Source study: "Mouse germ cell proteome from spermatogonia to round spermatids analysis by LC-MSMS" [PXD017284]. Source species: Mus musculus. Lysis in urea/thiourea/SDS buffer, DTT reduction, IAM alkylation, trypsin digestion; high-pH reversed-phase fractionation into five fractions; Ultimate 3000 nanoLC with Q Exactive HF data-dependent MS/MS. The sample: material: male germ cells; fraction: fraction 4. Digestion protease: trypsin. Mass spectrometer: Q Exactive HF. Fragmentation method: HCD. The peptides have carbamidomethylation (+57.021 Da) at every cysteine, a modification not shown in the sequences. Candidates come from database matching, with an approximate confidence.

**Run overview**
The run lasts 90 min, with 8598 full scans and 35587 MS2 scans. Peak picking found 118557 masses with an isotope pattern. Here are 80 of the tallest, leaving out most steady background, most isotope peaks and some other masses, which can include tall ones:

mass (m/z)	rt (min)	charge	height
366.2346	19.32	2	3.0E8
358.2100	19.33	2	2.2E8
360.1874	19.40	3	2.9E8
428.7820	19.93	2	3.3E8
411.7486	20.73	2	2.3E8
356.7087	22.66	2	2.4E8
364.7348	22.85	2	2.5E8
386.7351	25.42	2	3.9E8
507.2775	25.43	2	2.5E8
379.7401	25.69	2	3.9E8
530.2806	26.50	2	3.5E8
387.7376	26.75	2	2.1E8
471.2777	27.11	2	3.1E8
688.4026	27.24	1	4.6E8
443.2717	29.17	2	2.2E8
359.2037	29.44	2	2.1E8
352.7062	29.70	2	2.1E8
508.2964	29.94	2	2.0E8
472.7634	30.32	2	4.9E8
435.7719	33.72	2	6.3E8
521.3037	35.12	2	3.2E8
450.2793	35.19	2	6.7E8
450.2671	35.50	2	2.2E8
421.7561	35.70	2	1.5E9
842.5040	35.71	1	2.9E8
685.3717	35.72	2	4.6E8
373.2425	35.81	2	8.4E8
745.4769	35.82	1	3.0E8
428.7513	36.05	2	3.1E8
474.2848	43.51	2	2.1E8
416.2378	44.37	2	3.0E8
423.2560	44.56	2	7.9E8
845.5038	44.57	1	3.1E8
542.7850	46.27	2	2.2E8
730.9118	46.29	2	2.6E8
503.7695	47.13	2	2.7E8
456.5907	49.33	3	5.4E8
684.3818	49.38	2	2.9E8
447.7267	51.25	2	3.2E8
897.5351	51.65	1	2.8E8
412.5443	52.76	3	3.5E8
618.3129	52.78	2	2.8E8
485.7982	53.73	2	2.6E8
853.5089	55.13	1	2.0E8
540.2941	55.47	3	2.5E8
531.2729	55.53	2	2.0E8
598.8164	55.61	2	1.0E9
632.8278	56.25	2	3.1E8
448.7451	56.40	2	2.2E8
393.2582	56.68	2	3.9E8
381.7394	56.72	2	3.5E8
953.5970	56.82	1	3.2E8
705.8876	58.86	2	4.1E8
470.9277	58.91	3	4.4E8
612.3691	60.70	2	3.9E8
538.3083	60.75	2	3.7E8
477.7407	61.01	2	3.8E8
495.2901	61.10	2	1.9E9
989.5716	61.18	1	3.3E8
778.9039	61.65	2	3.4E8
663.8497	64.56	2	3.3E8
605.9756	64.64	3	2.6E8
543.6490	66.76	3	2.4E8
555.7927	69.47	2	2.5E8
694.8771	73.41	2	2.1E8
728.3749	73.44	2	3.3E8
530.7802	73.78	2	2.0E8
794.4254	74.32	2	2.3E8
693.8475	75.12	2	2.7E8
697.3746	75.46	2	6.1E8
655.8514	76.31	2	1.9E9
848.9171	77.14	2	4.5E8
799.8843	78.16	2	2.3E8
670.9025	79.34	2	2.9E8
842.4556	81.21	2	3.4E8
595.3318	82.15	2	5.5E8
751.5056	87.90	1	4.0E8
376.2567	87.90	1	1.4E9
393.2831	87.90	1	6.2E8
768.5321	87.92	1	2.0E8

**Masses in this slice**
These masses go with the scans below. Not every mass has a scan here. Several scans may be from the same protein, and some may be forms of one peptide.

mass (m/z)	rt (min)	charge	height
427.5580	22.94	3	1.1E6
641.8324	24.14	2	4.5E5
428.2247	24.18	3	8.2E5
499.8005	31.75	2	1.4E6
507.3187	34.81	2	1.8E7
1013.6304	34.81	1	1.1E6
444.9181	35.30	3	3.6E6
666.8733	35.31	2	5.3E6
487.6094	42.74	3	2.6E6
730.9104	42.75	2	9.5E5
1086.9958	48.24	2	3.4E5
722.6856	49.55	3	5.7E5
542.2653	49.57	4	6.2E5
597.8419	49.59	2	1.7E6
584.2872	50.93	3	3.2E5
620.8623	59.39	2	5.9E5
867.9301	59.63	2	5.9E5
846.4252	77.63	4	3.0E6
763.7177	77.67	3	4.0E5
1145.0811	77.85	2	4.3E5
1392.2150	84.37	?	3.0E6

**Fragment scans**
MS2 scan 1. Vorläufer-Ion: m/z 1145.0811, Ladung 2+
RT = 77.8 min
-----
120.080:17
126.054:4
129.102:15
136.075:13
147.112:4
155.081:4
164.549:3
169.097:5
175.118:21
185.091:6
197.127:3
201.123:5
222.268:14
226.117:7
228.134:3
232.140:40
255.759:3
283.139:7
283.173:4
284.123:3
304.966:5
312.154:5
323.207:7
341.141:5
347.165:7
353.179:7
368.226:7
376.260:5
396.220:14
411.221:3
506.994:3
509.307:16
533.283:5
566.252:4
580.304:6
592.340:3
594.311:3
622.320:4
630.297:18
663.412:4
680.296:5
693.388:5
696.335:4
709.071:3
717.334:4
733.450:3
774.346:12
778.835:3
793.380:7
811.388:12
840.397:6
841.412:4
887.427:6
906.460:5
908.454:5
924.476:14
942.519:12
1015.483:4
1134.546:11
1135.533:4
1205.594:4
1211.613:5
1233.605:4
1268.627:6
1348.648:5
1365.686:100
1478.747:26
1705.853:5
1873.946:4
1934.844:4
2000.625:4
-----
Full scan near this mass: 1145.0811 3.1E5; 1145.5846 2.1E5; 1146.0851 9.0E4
Explained peaks:
  175.118 y1 +R
  232.140 y2 +G
  347.165 y3 +N(deam)
  630.297 y5 +PW
  717.334 y6 +S
  774.346 y7 +G
  887.427 y8 +L
  1015.483 y9 +Q
  1211.613 y11 +PV
  1268.627 y12 +G
  1365.686 y13 +P
  1478.747 y14 +L
  811.388 b10
  924.476 b11 +L
  1348.648 y13-NH3
  566.252 b7-H2O
  680.296 b9-H2O
  793.380 b10-H2O
  906.460 b11-H2O
  155.081 int(PG)
  169.097 int(PA)
  185.091 int(SP)
  197.127 int(PV)
  226.117 int(PAG)
  228.134 int(VQ)
  283.139 int(PAGG)
  353.179 int(PSPA)
  396.220 int(PAGGI)
  509.307 int(PAGGIL)
  592.340 int(PGPVQL)
Best candidate: SGSPSPAGGILPGPVQLGSPWN(deam)GR
Estimated confidence: 0.99

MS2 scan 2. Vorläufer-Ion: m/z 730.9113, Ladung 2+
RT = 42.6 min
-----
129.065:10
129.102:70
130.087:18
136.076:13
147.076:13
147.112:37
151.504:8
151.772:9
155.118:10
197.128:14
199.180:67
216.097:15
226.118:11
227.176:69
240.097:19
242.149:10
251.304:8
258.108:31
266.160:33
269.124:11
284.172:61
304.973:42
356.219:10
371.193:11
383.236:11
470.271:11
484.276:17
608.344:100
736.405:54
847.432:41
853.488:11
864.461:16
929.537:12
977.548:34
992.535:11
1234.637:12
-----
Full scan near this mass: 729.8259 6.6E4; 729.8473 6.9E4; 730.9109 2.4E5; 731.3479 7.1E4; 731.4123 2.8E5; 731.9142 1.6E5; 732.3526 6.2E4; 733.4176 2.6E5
Explained peaks:
  147.112 y1 +K
  284.172 y2 +H
  383.236 y3 +V
  608.344 y6 +PGA
  736.405 y8 +GA
  864.461 y9 +Q
  977.548 y10 +L
  1234.637 y12 +EQ
  227.176 b2 +LL
  356.219 b3 +E
  484.276 b4 +Q
  853.488 b8
  129.102 y1-H2O
  130.087 y1-NH3
  266.160 y2-H2O
  847.432 y9-NH3
  199.180 a2
  129.065 int(GA)
  226.118 int(GAP)
  240.097 int(EQ-H2O)
  242.149 int(QL)
  258.108 int(EQ)
  371.193 int(LEQ)
Best candidate: LLEQLQGAPGAVHK
Estimated confidence: 0.99

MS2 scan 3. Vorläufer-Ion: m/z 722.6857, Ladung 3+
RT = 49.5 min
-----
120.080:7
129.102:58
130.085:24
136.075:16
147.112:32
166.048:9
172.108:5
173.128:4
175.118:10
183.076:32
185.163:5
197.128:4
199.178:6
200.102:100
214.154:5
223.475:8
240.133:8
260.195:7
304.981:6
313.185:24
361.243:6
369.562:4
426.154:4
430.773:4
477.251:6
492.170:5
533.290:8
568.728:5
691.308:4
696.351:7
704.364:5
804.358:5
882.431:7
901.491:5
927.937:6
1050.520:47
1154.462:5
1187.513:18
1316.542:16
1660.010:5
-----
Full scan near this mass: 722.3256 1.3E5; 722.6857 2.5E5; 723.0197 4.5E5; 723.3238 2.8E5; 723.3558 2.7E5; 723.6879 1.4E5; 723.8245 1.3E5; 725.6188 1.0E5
Explained peaks:
  147.112 y1 +K
  260.195 y2 +L
  361.243 y3 +T
  533.290 y5 +GD
  696.351 y6 +Y
  882.431 y7 +W
  1050.520 y9 +PA
  200.102 b2 +AQ
  313.185 b3 +L
  129.102 y1-H2O
  130.085 y1-NH3
  183.076 b2-NH3
  172.108 a2
  426.154 int(CQH)
  136.075 Imm-Y
Best candidate: AQLLQCQHHPAWYGDTLK
Estimated confidence: 0.99

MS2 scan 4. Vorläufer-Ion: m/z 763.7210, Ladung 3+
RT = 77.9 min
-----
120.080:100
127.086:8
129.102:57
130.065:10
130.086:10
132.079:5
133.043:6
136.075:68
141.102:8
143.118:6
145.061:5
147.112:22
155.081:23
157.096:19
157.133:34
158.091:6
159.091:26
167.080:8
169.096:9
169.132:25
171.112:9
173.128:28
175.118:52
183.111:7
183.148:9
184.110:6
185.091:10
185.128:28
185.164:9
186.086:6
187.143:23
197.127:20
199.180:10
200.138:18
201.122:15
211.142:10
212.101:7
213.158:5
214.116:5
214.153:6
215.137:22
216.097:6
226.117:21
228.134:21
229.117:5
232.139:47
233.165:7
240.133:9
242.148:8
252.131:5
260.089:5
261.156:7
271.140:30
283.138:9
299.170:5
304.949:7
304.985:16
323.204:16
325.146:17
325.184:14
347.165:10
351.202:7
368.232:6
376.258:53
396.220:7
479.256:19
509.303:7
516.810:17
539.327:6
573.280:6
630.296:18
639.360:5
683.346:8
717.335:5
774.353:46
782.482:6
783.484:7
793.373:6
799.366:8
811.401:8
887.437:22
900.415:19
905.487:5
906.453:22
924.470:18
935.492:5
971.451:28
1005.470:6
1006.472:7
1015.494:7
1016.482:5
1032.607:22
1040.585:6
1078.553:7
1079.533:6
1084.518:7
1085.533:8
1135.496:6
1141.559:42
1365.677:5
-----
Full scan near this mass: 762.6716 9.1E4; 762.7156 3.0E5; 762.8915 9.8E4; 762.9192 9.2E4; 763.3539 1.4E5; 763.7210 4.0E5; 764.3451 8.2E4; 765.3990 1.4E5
Same neutral mass as scan 1, at another charge and at about the same time. Recurring here: scan 1's y2, y3, y5, y6, y7, y8, y9 and y13.
Explained peaks:
  175.118 y1 +R
  232.139 y2 +G
  347.165 y3 +N(deam)
  630.296 y5 +PW
  717.335 y6 +S
  774.353 y7 +G
  887.437 y8 +L
  1015.494 y9 +Q
  1365.677 y13
  683.346 y13^2
  145.061 b2 +SG
  811.401 b10
  924.470 b11 +L
  1078.553 b13 +PG
  158.091 y1-NH3
  793.373 b10-H2O
  906.453 b11-H2O
  186.086 int(AGG)
  226.117 int(PAG)
  228.134 int(GGI)
  283.138 int(PAGG)
  299.170 int(QLG)
  325.184 int(PVQ)
  351.202 int(PGPV)
  396.220 int(PAGGI)
  479.256 int(PGPVQ)
  509.303 int(PAGGIL)
  159.091 Imm-W
Best candidate: SGSPSPAGGILPGPVQLGSPWN(deam)GR
Estimated confidence: 0.99

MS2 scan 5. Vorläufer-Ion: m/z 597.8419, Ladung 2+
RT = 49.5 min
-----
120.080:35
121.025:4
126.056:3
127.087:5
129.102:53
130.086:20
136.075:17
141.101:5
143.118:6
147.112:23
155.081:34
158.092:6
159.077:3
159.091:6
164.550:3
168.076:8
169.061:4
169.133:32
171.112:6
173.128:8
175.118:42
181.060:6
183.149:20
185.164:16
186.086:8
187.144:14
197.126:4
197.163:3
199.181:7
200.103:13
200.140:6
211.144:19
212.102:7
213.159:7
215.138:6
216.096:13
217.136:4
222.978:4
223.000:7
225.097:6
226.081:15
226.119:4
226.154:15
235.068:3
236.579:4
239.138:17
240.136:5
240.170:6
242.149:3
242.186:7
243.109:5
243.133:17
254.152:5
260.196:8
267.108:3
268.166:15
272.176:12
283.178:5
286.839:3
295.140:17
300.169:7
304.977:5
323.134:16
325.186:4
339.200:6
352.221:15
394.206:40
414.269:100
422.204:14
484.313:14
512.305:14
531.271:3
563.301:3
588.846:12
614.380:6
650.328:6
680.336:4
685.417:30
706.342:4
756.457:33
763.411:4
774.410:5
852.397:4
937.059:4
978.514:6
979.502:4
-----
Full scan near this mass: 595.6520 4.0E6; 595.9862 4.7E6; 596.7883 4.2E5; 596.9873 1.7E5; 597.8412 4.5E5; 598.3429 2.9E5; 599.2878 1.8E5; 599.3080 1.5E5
Explained peaks:
  147.112 y1 +K
  260.196 y2 +I
  414.269 y4 +PG
  614.380 y6 +SI
  685.417 y7 +A
  756.457 y8 +A
  186.086 b2 +QG
  243.109 b3 +G
  129.102 y1-H2O
  130.086 y1-NH3
  242.186 y2-H2O
  168.076 b2-H2O
  169.061 b2-NH3
  225.097 b3-H2O
  226.081 b3-NH3
  323.134 b4-NH3
  422.204 b5-NH3
  650.328 b8-H2O
  763.411 b9-H2O
  158.092 a2
  588.846 p-H2O^2
  212.102 int(GGP)
  242.149 int(VAA)
  268.166 int(PVA)
  325.186 int(GPVA)
  339.200 int(PVAA)
Best candidate: QGGPVAASIPGIK
Estimated confidence: 0.99

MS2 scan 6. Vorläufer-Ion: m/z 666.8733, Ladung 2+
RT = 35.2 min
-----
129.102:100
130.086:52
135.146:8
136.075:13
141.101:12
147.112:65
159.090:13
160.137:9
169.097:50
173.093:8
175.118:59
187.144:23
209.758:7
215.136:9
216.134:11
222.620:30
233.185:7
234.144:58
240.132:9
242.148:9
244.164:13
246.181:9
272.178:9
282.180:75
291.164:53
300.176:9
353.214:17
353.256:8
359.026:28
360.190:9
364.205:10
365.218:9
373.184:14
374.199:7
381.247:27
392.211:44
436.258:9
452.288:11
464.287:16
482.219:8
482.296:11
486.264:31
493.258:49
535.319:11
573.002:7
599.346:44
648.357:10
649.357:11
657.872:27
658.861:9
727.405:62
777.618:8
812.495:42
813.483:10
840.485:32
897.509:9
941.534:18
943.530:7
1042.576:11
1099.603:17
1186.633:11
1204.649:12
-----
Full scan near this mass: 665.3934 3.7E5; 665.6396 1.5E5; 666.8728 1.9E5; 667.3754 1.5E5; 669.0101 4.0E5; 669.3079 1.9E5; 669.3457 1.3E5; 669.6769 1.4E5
Explained peaks:
  147.112 y1 +K
  234.144 y2 +S
  291.164 y3 +G
  392.211 y4 +T
  493.258 y5 +T
  373.184 b3 +RSE
  486.264 b4 +I
  599.346 b5 +I
  727.405 b6 +Q
  364.205 b6^2
  840.485 b7 +I
  941.534 b8 +T
  1042.576 b9 +T
  1099.603 b10 +G
  1186.633 b11 +S
  129.102 y1-H2O
  130.086 y1-NH3
  216.134 y2-H2O
  374.199 y4-H2O
  943.530 y9-NH3
  812.495 a7
  657.872 p-H2O^2
  187.144 int(IT-CO)
  215.136 int(IT)
  242.148 int(IQ)
Best candidate: RSEIIQITTGSK
Estimated confidence: 0.99

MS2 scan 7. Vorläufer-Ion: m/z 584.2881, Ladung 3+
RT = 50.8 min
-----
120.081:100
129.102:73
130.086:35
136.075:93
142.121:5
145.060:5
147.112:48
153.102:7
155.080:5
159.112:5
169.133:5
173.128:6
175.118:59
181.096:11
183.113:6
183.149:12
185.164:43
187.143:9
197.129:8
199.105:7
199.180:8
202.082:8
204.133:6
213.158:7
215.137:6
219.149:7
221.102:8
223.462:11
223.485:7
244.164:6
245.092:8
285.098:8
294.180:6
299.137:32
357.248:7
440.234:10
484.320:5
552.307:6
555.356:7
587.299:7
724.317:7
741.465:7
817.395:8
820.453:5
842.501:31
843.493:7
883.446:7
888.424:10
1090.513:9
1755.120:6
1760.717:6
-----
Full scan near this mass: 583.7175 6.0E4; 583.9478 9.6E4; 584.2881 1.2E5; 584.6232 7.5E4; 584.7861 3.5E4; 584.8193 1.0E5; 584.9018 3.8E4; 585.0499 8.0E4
Explained peaks:
  175.118 y1 +R
  440.234 y3 +HQ
  587.299 y4 +F
  817.395 y6 +TE
  888.424 y7 +A
  1090.513 y9 +TT
  213.158 b2 +LV
  185.164 a2
  120.081 Imm-F
Best candidate: LVPM(ox)GFTTATEFHQR
Estimated confidence: 0.99

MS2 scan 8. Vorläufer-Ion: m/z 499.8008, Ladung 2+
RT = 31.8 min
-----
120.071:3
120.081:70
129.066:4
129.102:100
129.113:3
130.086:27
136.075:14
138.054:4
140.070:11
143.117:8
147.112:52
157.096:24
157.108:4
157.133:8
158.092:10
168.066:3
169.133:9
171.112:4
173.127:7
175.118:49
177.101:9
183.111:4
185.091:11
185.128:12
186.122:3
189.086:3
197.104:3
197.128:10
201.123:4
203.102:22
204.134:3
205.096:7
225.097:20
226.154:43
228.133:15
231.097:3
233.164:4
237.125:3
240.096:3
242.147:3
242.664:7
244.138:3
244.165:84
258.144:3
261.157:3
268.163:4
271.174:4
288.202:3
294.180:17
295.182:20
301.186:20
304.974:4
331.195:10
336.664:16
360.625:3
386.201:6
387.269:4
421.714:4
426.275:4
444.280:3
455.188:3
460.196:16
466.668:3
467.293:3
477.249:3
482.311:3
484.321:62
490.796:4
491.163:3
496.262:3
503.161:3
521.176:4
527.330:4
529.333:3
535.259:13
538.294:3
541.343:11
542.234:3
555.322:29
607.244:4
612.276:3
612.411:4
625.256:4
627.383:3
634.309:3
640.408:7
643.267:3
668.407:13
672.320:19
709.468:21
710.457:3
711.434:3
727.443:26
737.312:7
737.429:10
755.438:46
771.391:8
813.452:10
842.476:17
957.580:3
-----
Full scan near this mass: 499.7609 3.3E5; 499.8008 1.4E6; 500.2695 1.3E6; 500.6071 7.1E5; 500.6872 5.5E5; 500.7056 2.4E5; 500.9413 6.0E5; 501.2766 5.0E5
Explained peaks:
  147.112 y1 +K
  244.165 y2 +P
  331.195 y3 +S
  444.280 y4 +L
  555.322 b5
  668.407 b6 +L
  755.438 b7 +S
  129.102 y1-H2O
  130.086 y1-NH3
  226.154 y2-H2O
  538.294 b5-NH3
  737.429 b7-H2O
  129.113 a1
  527.330 a5
  640.408 a6
  727.443 a7
  490.796 p-H2O^2
Best candidate: RVGLELSPK
Estimated confidence: 0.99
Probable second peptide in the scan: TESHSTFPKPVLR/3 at m/z 500.27, with y1 175.118, b2 231.097, y2 288.202, y3 387.269, b4 455.188, y4 484.321, b6 643.267, y6 709.468, y8 957.580

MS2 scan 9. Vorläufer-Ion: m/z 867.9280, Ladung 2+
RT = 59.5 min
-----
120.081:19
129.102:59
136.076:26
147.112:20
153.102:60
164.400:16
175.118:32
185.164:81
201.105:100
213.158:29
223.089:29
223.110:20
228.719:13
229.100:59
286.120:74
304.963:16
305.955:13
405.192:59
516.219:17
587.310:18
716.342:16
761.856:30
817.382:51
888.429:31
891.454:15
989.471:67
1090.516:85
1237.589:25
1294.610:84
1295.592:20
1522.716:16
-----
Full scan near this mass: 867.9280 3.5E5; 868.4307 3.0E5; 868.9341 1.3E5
Against scan 7, this peptide measures about 16.00 Da lighter. The peaks in common include scan 7's b2, y1, y4, y6, y7 and y9.
Explained peaks:
  175.118 y1 +R
  587.310 y4 +FHQ
  716.342 y5 +E
  817.382 y6 +T
  888.429 y7 +A
  989.471 y8 +T
  1090.516 y9 +T
  1237.589 y10 +F
  1294.610 y11 +G
  1522.716 y13 +PM
  761.856 y13^2
  213.158 b2 +LV
  185.164 a2
  201.105 int(PM-CO)
  229.100 int(PM)
  286.120 int(PMG)
  120.081 Imm-F
Best candidate: LVPMGFTTATEFHQR
Estimated confidence: 0.99

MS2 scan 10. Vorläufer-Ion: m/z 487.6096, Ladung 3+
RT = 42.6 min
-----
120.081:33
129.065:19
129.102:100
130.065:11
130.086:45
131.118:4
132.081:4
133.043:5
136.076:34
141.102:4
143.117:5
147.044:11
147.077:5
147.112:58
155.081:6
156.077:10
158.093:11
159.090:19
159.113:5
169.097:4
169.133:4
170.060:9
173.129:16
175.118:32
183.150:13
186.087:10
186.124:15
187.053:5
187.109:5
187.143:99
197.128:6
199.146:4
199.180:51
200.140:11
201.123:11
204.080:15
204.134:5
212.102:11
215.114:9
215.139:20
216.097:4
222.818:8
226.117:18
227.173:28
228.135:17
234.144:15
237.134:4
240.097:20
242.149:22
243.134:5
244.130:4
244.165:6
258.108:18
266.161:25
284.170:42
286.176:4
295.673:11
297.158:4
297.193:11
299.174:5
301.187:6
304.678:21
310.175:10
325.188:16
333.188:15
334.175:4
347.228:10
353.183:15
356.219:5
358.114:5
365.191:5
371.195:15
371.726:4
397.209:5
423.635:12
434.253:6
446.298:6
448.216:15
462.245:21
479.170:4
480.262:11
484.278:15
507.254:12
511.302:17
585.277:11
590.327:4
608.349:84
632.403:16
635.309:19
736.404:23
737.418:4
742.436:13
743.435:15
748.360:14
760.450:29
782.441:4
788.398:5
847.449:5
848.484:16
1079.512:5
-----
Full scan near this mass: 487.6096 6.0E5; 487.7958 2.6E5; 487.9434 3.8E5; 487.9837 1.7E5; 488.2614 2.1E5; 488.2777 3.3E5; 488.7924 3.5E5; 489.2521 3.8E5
The same neutral mass as scan 2, in a different charge state and at about the same time. Recurring here: that scan's b2, b3, b4, y1, y2, y6 and y8.
Explained peaks:
  147.112 y1 +K
  284.170 y2 +H
  511.302 y5 +GAV
  608.349 y6 +P
  304.678 y6^2
  736.404 y8 +GA
  227.173 b2 +LL
  356.219 b3 +E
  484.278 b4 +Q
  782.441 b7 +LQG
  129.102 y1-H2O
  130.086 y1-NH3
  266.161 y2-H2O
  847.449 y9-NH3
  199.180 a2
  226.117 int(GAP)
  228.135 int(GAV)
  325.188 int(PGAV)
  365.191 int(GAVH)
  462.245 int(PGAVH)
Best candidate: LLEQLQGAPGAVHK
Estimated confidence: 0.99

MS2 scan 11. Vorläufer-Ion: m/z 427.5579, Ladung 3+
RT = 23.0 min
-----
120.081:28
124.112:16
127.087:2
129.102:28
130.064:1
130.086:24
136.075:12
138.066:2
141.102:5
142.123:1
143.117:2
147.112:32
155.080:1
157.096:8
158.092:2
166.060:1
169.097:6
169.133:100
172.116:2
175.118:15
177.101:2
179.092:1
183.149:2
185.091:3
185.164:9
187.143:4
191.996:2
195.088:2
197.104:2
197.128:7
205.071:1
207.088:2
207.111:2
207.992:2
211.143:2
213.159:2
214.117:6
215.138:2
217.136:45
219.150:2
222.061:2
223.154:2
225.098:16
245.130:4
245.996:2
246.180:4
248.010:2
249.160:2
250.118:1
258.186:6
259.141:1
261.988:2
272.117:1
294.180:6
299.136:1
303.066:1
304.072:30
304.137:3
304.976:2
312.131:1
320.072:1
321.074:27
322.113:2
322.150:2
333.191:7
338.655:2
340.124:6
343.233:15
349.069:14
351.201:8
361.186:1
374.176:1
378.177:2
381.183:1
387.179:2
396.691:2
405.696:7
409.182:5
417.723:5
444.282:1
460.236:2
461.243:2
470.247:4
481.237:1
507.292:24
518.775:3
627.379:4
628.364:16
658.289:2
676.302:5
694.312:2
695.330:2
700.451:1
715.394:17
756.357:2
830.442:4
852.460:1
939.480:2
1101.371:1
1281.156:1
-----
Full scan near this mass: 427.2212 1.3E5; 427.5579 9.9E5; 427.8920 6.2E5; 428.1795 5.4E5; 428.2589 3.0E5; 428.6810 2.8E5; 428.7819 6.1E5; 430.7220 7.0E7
Explained peaks:
  147.112 y1 +K
  246.180 y2 +V
  343.233 y3 +P
  444.282 y4 +T
  628.364 y6 +PS
  715.394 y7 +S
  852.460 y8 +H
  939.480 y9 +S
  470.247 y9^2
  518.775 y10^2 +P
  245.130 b2 +LM
  129.102 y1-H2O
  130.086 y1-NH3
  417.723 y8-H2O^2
  461.243 y9-H2O^2
  217.136 a2
  304.137 int(PSH-H2O)
  312.131 int(SHS)
  322.150 int(PSH)
  409.182 int(PSHS)
Best candidate: LMPSHSPSTPVK
Estimated confidence: 0.99

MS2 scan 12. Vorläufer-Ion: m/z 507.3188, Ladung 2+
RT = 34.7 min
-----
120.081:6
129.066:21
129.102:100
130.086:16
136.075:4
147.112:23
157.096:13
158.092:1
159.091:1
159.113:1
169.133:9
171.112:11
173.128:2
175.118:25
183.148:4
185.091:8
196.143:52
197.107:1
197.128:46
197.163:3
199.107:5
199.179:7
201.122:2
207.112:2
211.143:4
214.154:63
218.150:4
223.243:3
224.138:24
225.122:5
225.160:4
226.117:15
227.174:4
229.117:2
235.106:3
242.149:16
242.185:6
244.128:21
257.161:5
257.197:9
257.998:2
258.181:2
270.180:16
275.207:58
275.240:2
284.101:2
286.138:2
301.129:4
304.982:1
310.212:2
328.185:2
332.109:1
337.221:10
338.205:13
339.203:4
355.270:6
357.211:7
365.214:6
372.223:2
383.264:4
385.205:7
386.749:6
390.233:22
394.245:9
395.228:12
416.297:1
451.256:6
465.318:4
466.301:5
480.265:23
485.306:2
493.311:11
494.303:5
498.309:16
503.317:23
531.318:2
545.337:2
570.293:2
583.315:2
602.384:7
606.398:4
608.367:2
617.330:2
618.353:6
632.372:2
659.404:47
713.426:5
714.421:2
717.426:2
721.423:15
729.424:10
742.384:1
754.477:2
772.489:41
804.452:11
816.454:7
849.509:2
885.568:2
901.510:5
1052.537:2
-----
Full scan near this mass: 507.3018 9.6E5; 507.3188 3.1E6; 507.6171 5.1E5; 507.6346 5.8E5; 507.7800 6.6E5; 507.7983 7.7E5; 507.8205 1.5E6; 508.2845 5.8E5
Explained peaks:
  147.112 y1 +K
  275.207 y2 +K
  390.233 y3 +D
  503.317 y4 +I
  602.384 y5 +V
  659.404 y6 +G
  772.489 y7 +L
  386.749 y7^2
  885.568 y8 +I
  242.149 b2 +QI
  129.102 y1-H2O
  130.086 y1-NH3
  257.197 y2-H2O
  258.181 y2-NH3
  372.223 y3-H2O
  485.306 y4-H2O
  754.477 y7-H2O
  224.138 b2-H2O
  225.122 b2-NH3
  337.221 b3-H2O
  338.205 b3-NH3
  394.245 b4-H2O
  395.228 b4-NH3
  493.311 b5-H2O
  606.398 b6-H2O
  721.423 b7-H2O
  849.509 b8-H2O
  214.154 a2
  498.309 p-H2O^2
  157.096 int(GV)
  171.112 int(LG)
  199.179 int(IL-CO)
  201.122 int(ID-CO)
  227.174 int(IL)
  229.117 int(ID)
  244.128 int(DK)
  270.180 int(LGV)
  328.185 int(VID)
  357.211 int(IDK)
  383.264 int(ILGV)
  385.205 int(GVID)
Best candidate: QILGVIDKK
Estimated confidence: 0.99

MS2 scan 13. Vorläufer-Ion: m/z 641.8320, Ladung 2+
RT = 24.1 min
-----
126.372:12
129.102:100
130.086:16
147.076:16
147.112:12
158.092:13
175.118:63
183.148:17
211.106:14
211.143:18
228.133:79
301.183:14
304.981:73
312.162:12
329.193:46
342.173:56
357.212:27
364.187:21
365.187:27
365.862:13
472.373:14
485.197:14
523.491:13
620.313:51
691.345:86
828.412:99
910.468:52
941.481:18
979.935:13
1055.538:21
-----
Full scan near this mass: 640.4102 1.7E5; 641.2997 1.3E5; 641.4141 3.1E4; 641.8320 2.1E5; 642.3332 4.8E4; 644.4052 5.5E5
Explained peaks:
  175.118 y1 +R
  329.193 y3 +PG
  620.313 y5 +YQ
  691.345 y6 +A
  828.412 y7 +H
  941.481 y8 +L
  1055.538 y9 +N
  228.133 b2 +VQ
  342.173 b3 +N
  158.092 y1-NH3
  312.162 y3-NH3
  211.106 b2-NH3
Best candidate: VQNLHAYQPGR
Estimated confidence: 0.99

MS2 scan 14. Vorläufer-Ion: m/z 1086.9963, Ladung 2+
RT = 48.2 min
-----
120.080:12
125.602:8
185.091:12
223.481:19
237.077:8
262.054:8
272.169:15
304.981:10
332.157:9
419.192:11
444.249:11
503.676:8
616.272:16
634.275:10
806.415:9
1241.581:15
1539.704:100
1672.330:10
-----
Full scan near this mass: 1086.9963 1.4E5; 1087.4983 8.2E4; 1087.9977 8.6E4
Explained peaks:
  272.169 y2 +PR
  444.249 y4 +TA
  806.415 y7 +SQF
  1241.581 y11
  1539.704 y14 +PNS
  185.091 b2 +PS
  332.157 b3 +F
  419.192 b4 +S
  634.275 b6 +NT
  616.272 b6-H2O
  120.080 Imm-F
Best candidate: PSFSNTPNSGYSQSQFTAPR
Estimated confidence: 0.90

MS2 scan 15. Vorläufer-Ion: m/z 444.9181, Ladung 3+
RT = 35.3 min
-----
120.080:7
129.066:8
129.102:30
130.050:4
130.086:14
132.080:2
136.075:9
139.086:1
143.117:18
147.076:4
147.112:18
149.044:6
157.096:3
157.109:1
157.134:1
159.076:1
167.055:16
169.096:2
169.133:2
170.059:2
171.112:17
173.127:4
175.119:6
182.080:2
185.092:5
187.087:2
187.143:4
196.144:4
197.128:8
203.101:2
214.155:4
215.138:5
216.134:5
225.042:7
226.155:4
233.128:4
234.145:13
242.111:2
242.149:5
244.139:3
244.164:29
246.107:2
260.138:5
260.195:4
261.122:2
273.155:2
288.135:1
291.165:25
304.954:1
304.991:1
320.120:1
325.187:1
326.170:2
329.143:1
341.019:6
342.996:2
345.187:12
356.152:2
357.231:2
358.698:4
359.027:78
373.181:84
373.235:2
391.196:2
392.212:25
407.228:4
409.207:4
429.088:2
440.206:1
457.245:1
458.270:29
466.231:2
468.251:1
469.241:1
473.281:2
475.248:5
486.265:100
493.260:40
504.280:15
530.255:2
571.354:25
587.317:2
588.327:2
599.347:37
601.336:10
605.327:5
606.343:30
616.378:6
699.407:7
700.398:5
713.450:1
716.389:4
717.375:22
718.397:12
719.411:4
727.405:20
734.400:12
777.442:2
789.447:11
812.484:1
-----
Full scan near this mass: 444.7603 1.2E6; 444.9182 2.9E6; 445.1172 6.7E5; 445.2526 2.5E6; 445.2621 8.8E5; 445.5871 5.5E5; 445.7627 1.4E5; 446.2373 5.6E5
The same neutral mass as scan 6, at another charge and at about the same time. Shared peaks include that scan's b4, b5, b6, y1, y2, y3, y4 and y5.
Explained peaks:
  147.112 y1 +K
  234.145 y2 +S
  291.165 y3 +G
  392.212 y4 +T
  493.260 y5 +T
  606.343 y6 +I
  734.400 y7 +Q
  244.139 b2 +RS
  373.181 b3 +E
  486.265 b4 +I
  599.347 b5 +I
  727.405 b6 +Q
  129.102 y1-H2O
  130.086 y1-NH3
  216.134 y2-H2O
  273.155 y3-H2O
  475.248 y5-H2O
  588.327 y6-H2O
  716.389 y7-H2O
  717.375 y7-NH3
  358.698 y7-H2O^2
  356.152 b3-NH3
  468.251 b4-H2O
  469.241 b4-NH3
  345.187 a3
  458.270 a4
  571.354 a5
  699.407 a6
  159.076 int(TG)
  185.092 int(TT-H2O)
  187.143 int(IT-CO)
  197.128 int(IT-H2O)
  203.101 int(TT)
  214.155 int(IQ-CO)
  215.138 int(IT)
  242.149 int(IQ)
  246.107 int(TGS)
Best candidate: RSEIIQITTGSK
Estimated confidence: 0.99

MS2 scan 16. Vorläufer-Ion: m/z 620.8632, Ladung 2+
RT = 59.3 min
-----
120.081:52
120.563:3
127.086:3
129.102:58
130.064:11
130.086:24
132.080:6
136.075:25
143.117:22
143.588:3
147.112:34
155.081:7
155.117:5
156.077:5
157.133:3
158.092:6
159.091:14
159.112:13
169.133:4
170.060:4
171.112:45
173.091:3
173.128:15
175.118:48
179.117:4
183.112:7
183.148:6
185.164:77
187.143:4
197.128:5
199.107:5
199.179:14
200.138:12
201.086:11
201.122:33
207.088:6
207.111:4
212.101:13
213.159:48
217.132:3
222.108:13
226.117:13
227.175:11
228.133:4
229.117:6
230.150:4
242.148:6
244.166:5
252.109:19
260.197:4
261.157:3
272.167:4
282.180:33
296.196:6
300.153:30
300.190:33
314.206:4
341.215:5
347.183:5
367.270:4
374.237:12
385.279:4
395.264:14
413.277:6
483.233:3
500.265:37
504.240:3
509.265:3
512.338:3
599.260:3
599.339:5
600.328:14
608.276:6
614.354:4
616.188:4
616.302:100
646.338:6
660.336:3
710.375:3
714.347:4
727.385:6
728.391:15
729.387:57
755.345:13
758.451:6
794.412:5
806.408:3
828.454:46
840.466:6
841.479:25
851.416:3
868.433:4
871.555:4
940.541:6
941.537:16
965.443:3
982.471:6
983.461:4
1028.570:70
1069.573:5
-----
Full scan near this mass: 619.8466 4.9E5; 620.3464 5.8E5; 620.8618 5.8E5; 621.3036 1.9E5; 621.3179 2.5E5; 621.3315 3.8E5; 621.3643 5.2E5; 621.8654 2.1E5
Explained peaks:
  175.118 y1 +R
  616.302 y5
  729.387 y6 +I
  828.454 y7 +V
  941.537 y8 +L
  1028.570 y9 +S
  213.159 b2 +VL
  300.190 b3 +S
  413.277 b4 +L
  512.338 b5 +V
  158.092 y1-NH3
  282.180 b3-H2O
  395.264 b4-H2O
  185.164 a2
  385.279 a4
  296.196 int(LSL-H2O)
  314.206 int(LSL)
Best candidate: VLSLVIPQSER
Estimated confidence: 0.99

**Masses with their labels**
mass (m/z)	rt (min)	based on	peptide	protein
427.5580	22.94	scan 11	LMPSHSPSTPVK	Uncharacterized protein (Q3UM69)
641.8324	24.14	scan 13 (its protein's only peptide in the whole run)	VQNLHAYQPGR	Rai1 (rests on one peptide)
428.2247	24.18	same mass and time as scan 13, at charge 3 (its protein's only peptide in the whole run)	VQNLHAYQPGR	Rai1 (rests on one peptide)
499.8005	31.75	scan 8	RVGLELSPK	Setd6
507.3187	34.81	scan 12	QILGVIDKK	Caprin1
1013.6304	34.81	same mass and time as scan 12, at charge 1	QILGVIDKK	Caprin1
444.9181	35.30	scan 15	RSEIIQITTGSK	Rad51
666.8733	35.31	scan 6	RSEIIQITTGSK	Rad51
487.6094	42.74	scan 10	LLEQLQGAPGAVHK	Dcp1b
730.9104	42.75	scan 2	LLEQLQGAPGAVHK	Dcp1b
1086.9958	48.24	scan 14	PSFSNTPNSGYSQSQFTAPR	Caprin1
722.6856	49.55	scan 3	AQLLQCQHHPAWYGDTLK	Bltp2
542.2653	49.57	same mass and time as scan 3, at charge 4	AQLLQCQHHPAWYGDTLK	Bltp2
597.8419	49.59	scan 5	QGGPVAASIPGIK	R3hcc1
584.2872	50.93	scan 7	LVPM(ox)GFTTATEFHQR	Rad51
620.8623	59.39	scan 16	VLSLVIPQSER	Bltp2
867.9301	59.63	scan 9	LVPMGFTTATEFHQR	Rad51
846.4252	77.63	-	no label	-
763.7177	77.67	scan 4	SGSPSPAGGILPGPVQLGSPWN(deam)GR	Dcp1b
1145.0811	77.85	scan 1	SGSPSPAGGILPGPVQLGSPWN(deam)GR	Dcp1b
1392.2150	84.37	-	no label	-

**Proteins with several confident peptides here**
- Scans 1, 2, 4 and 10: 2 peptides of mRNA-decapping enzyme 1B (Dcp1b, Q3U564). These scans cover residues 317-340 and 354-367 of its 578 residues.
- Scans 3 and 16: 2 peptides of Bridge-like lipid transfer protein family member 2 (Bltp2, Q5SYL3). These scans cover residues 545-555 and 1603-1620 of its 2234 residues.
- Scans 6, 7, 9 and 15: 2 peptides of DNA repair protein RAD51 homolog 1 (Rad51, Q08297). These scans cover residues 81-107 of its 339 residues.
- Scans 12 and 14: 2 peptides of Caprin-1 (Caprin1, Q60865). These scans cover residues 54-62 and 639-658 of its 707 residues.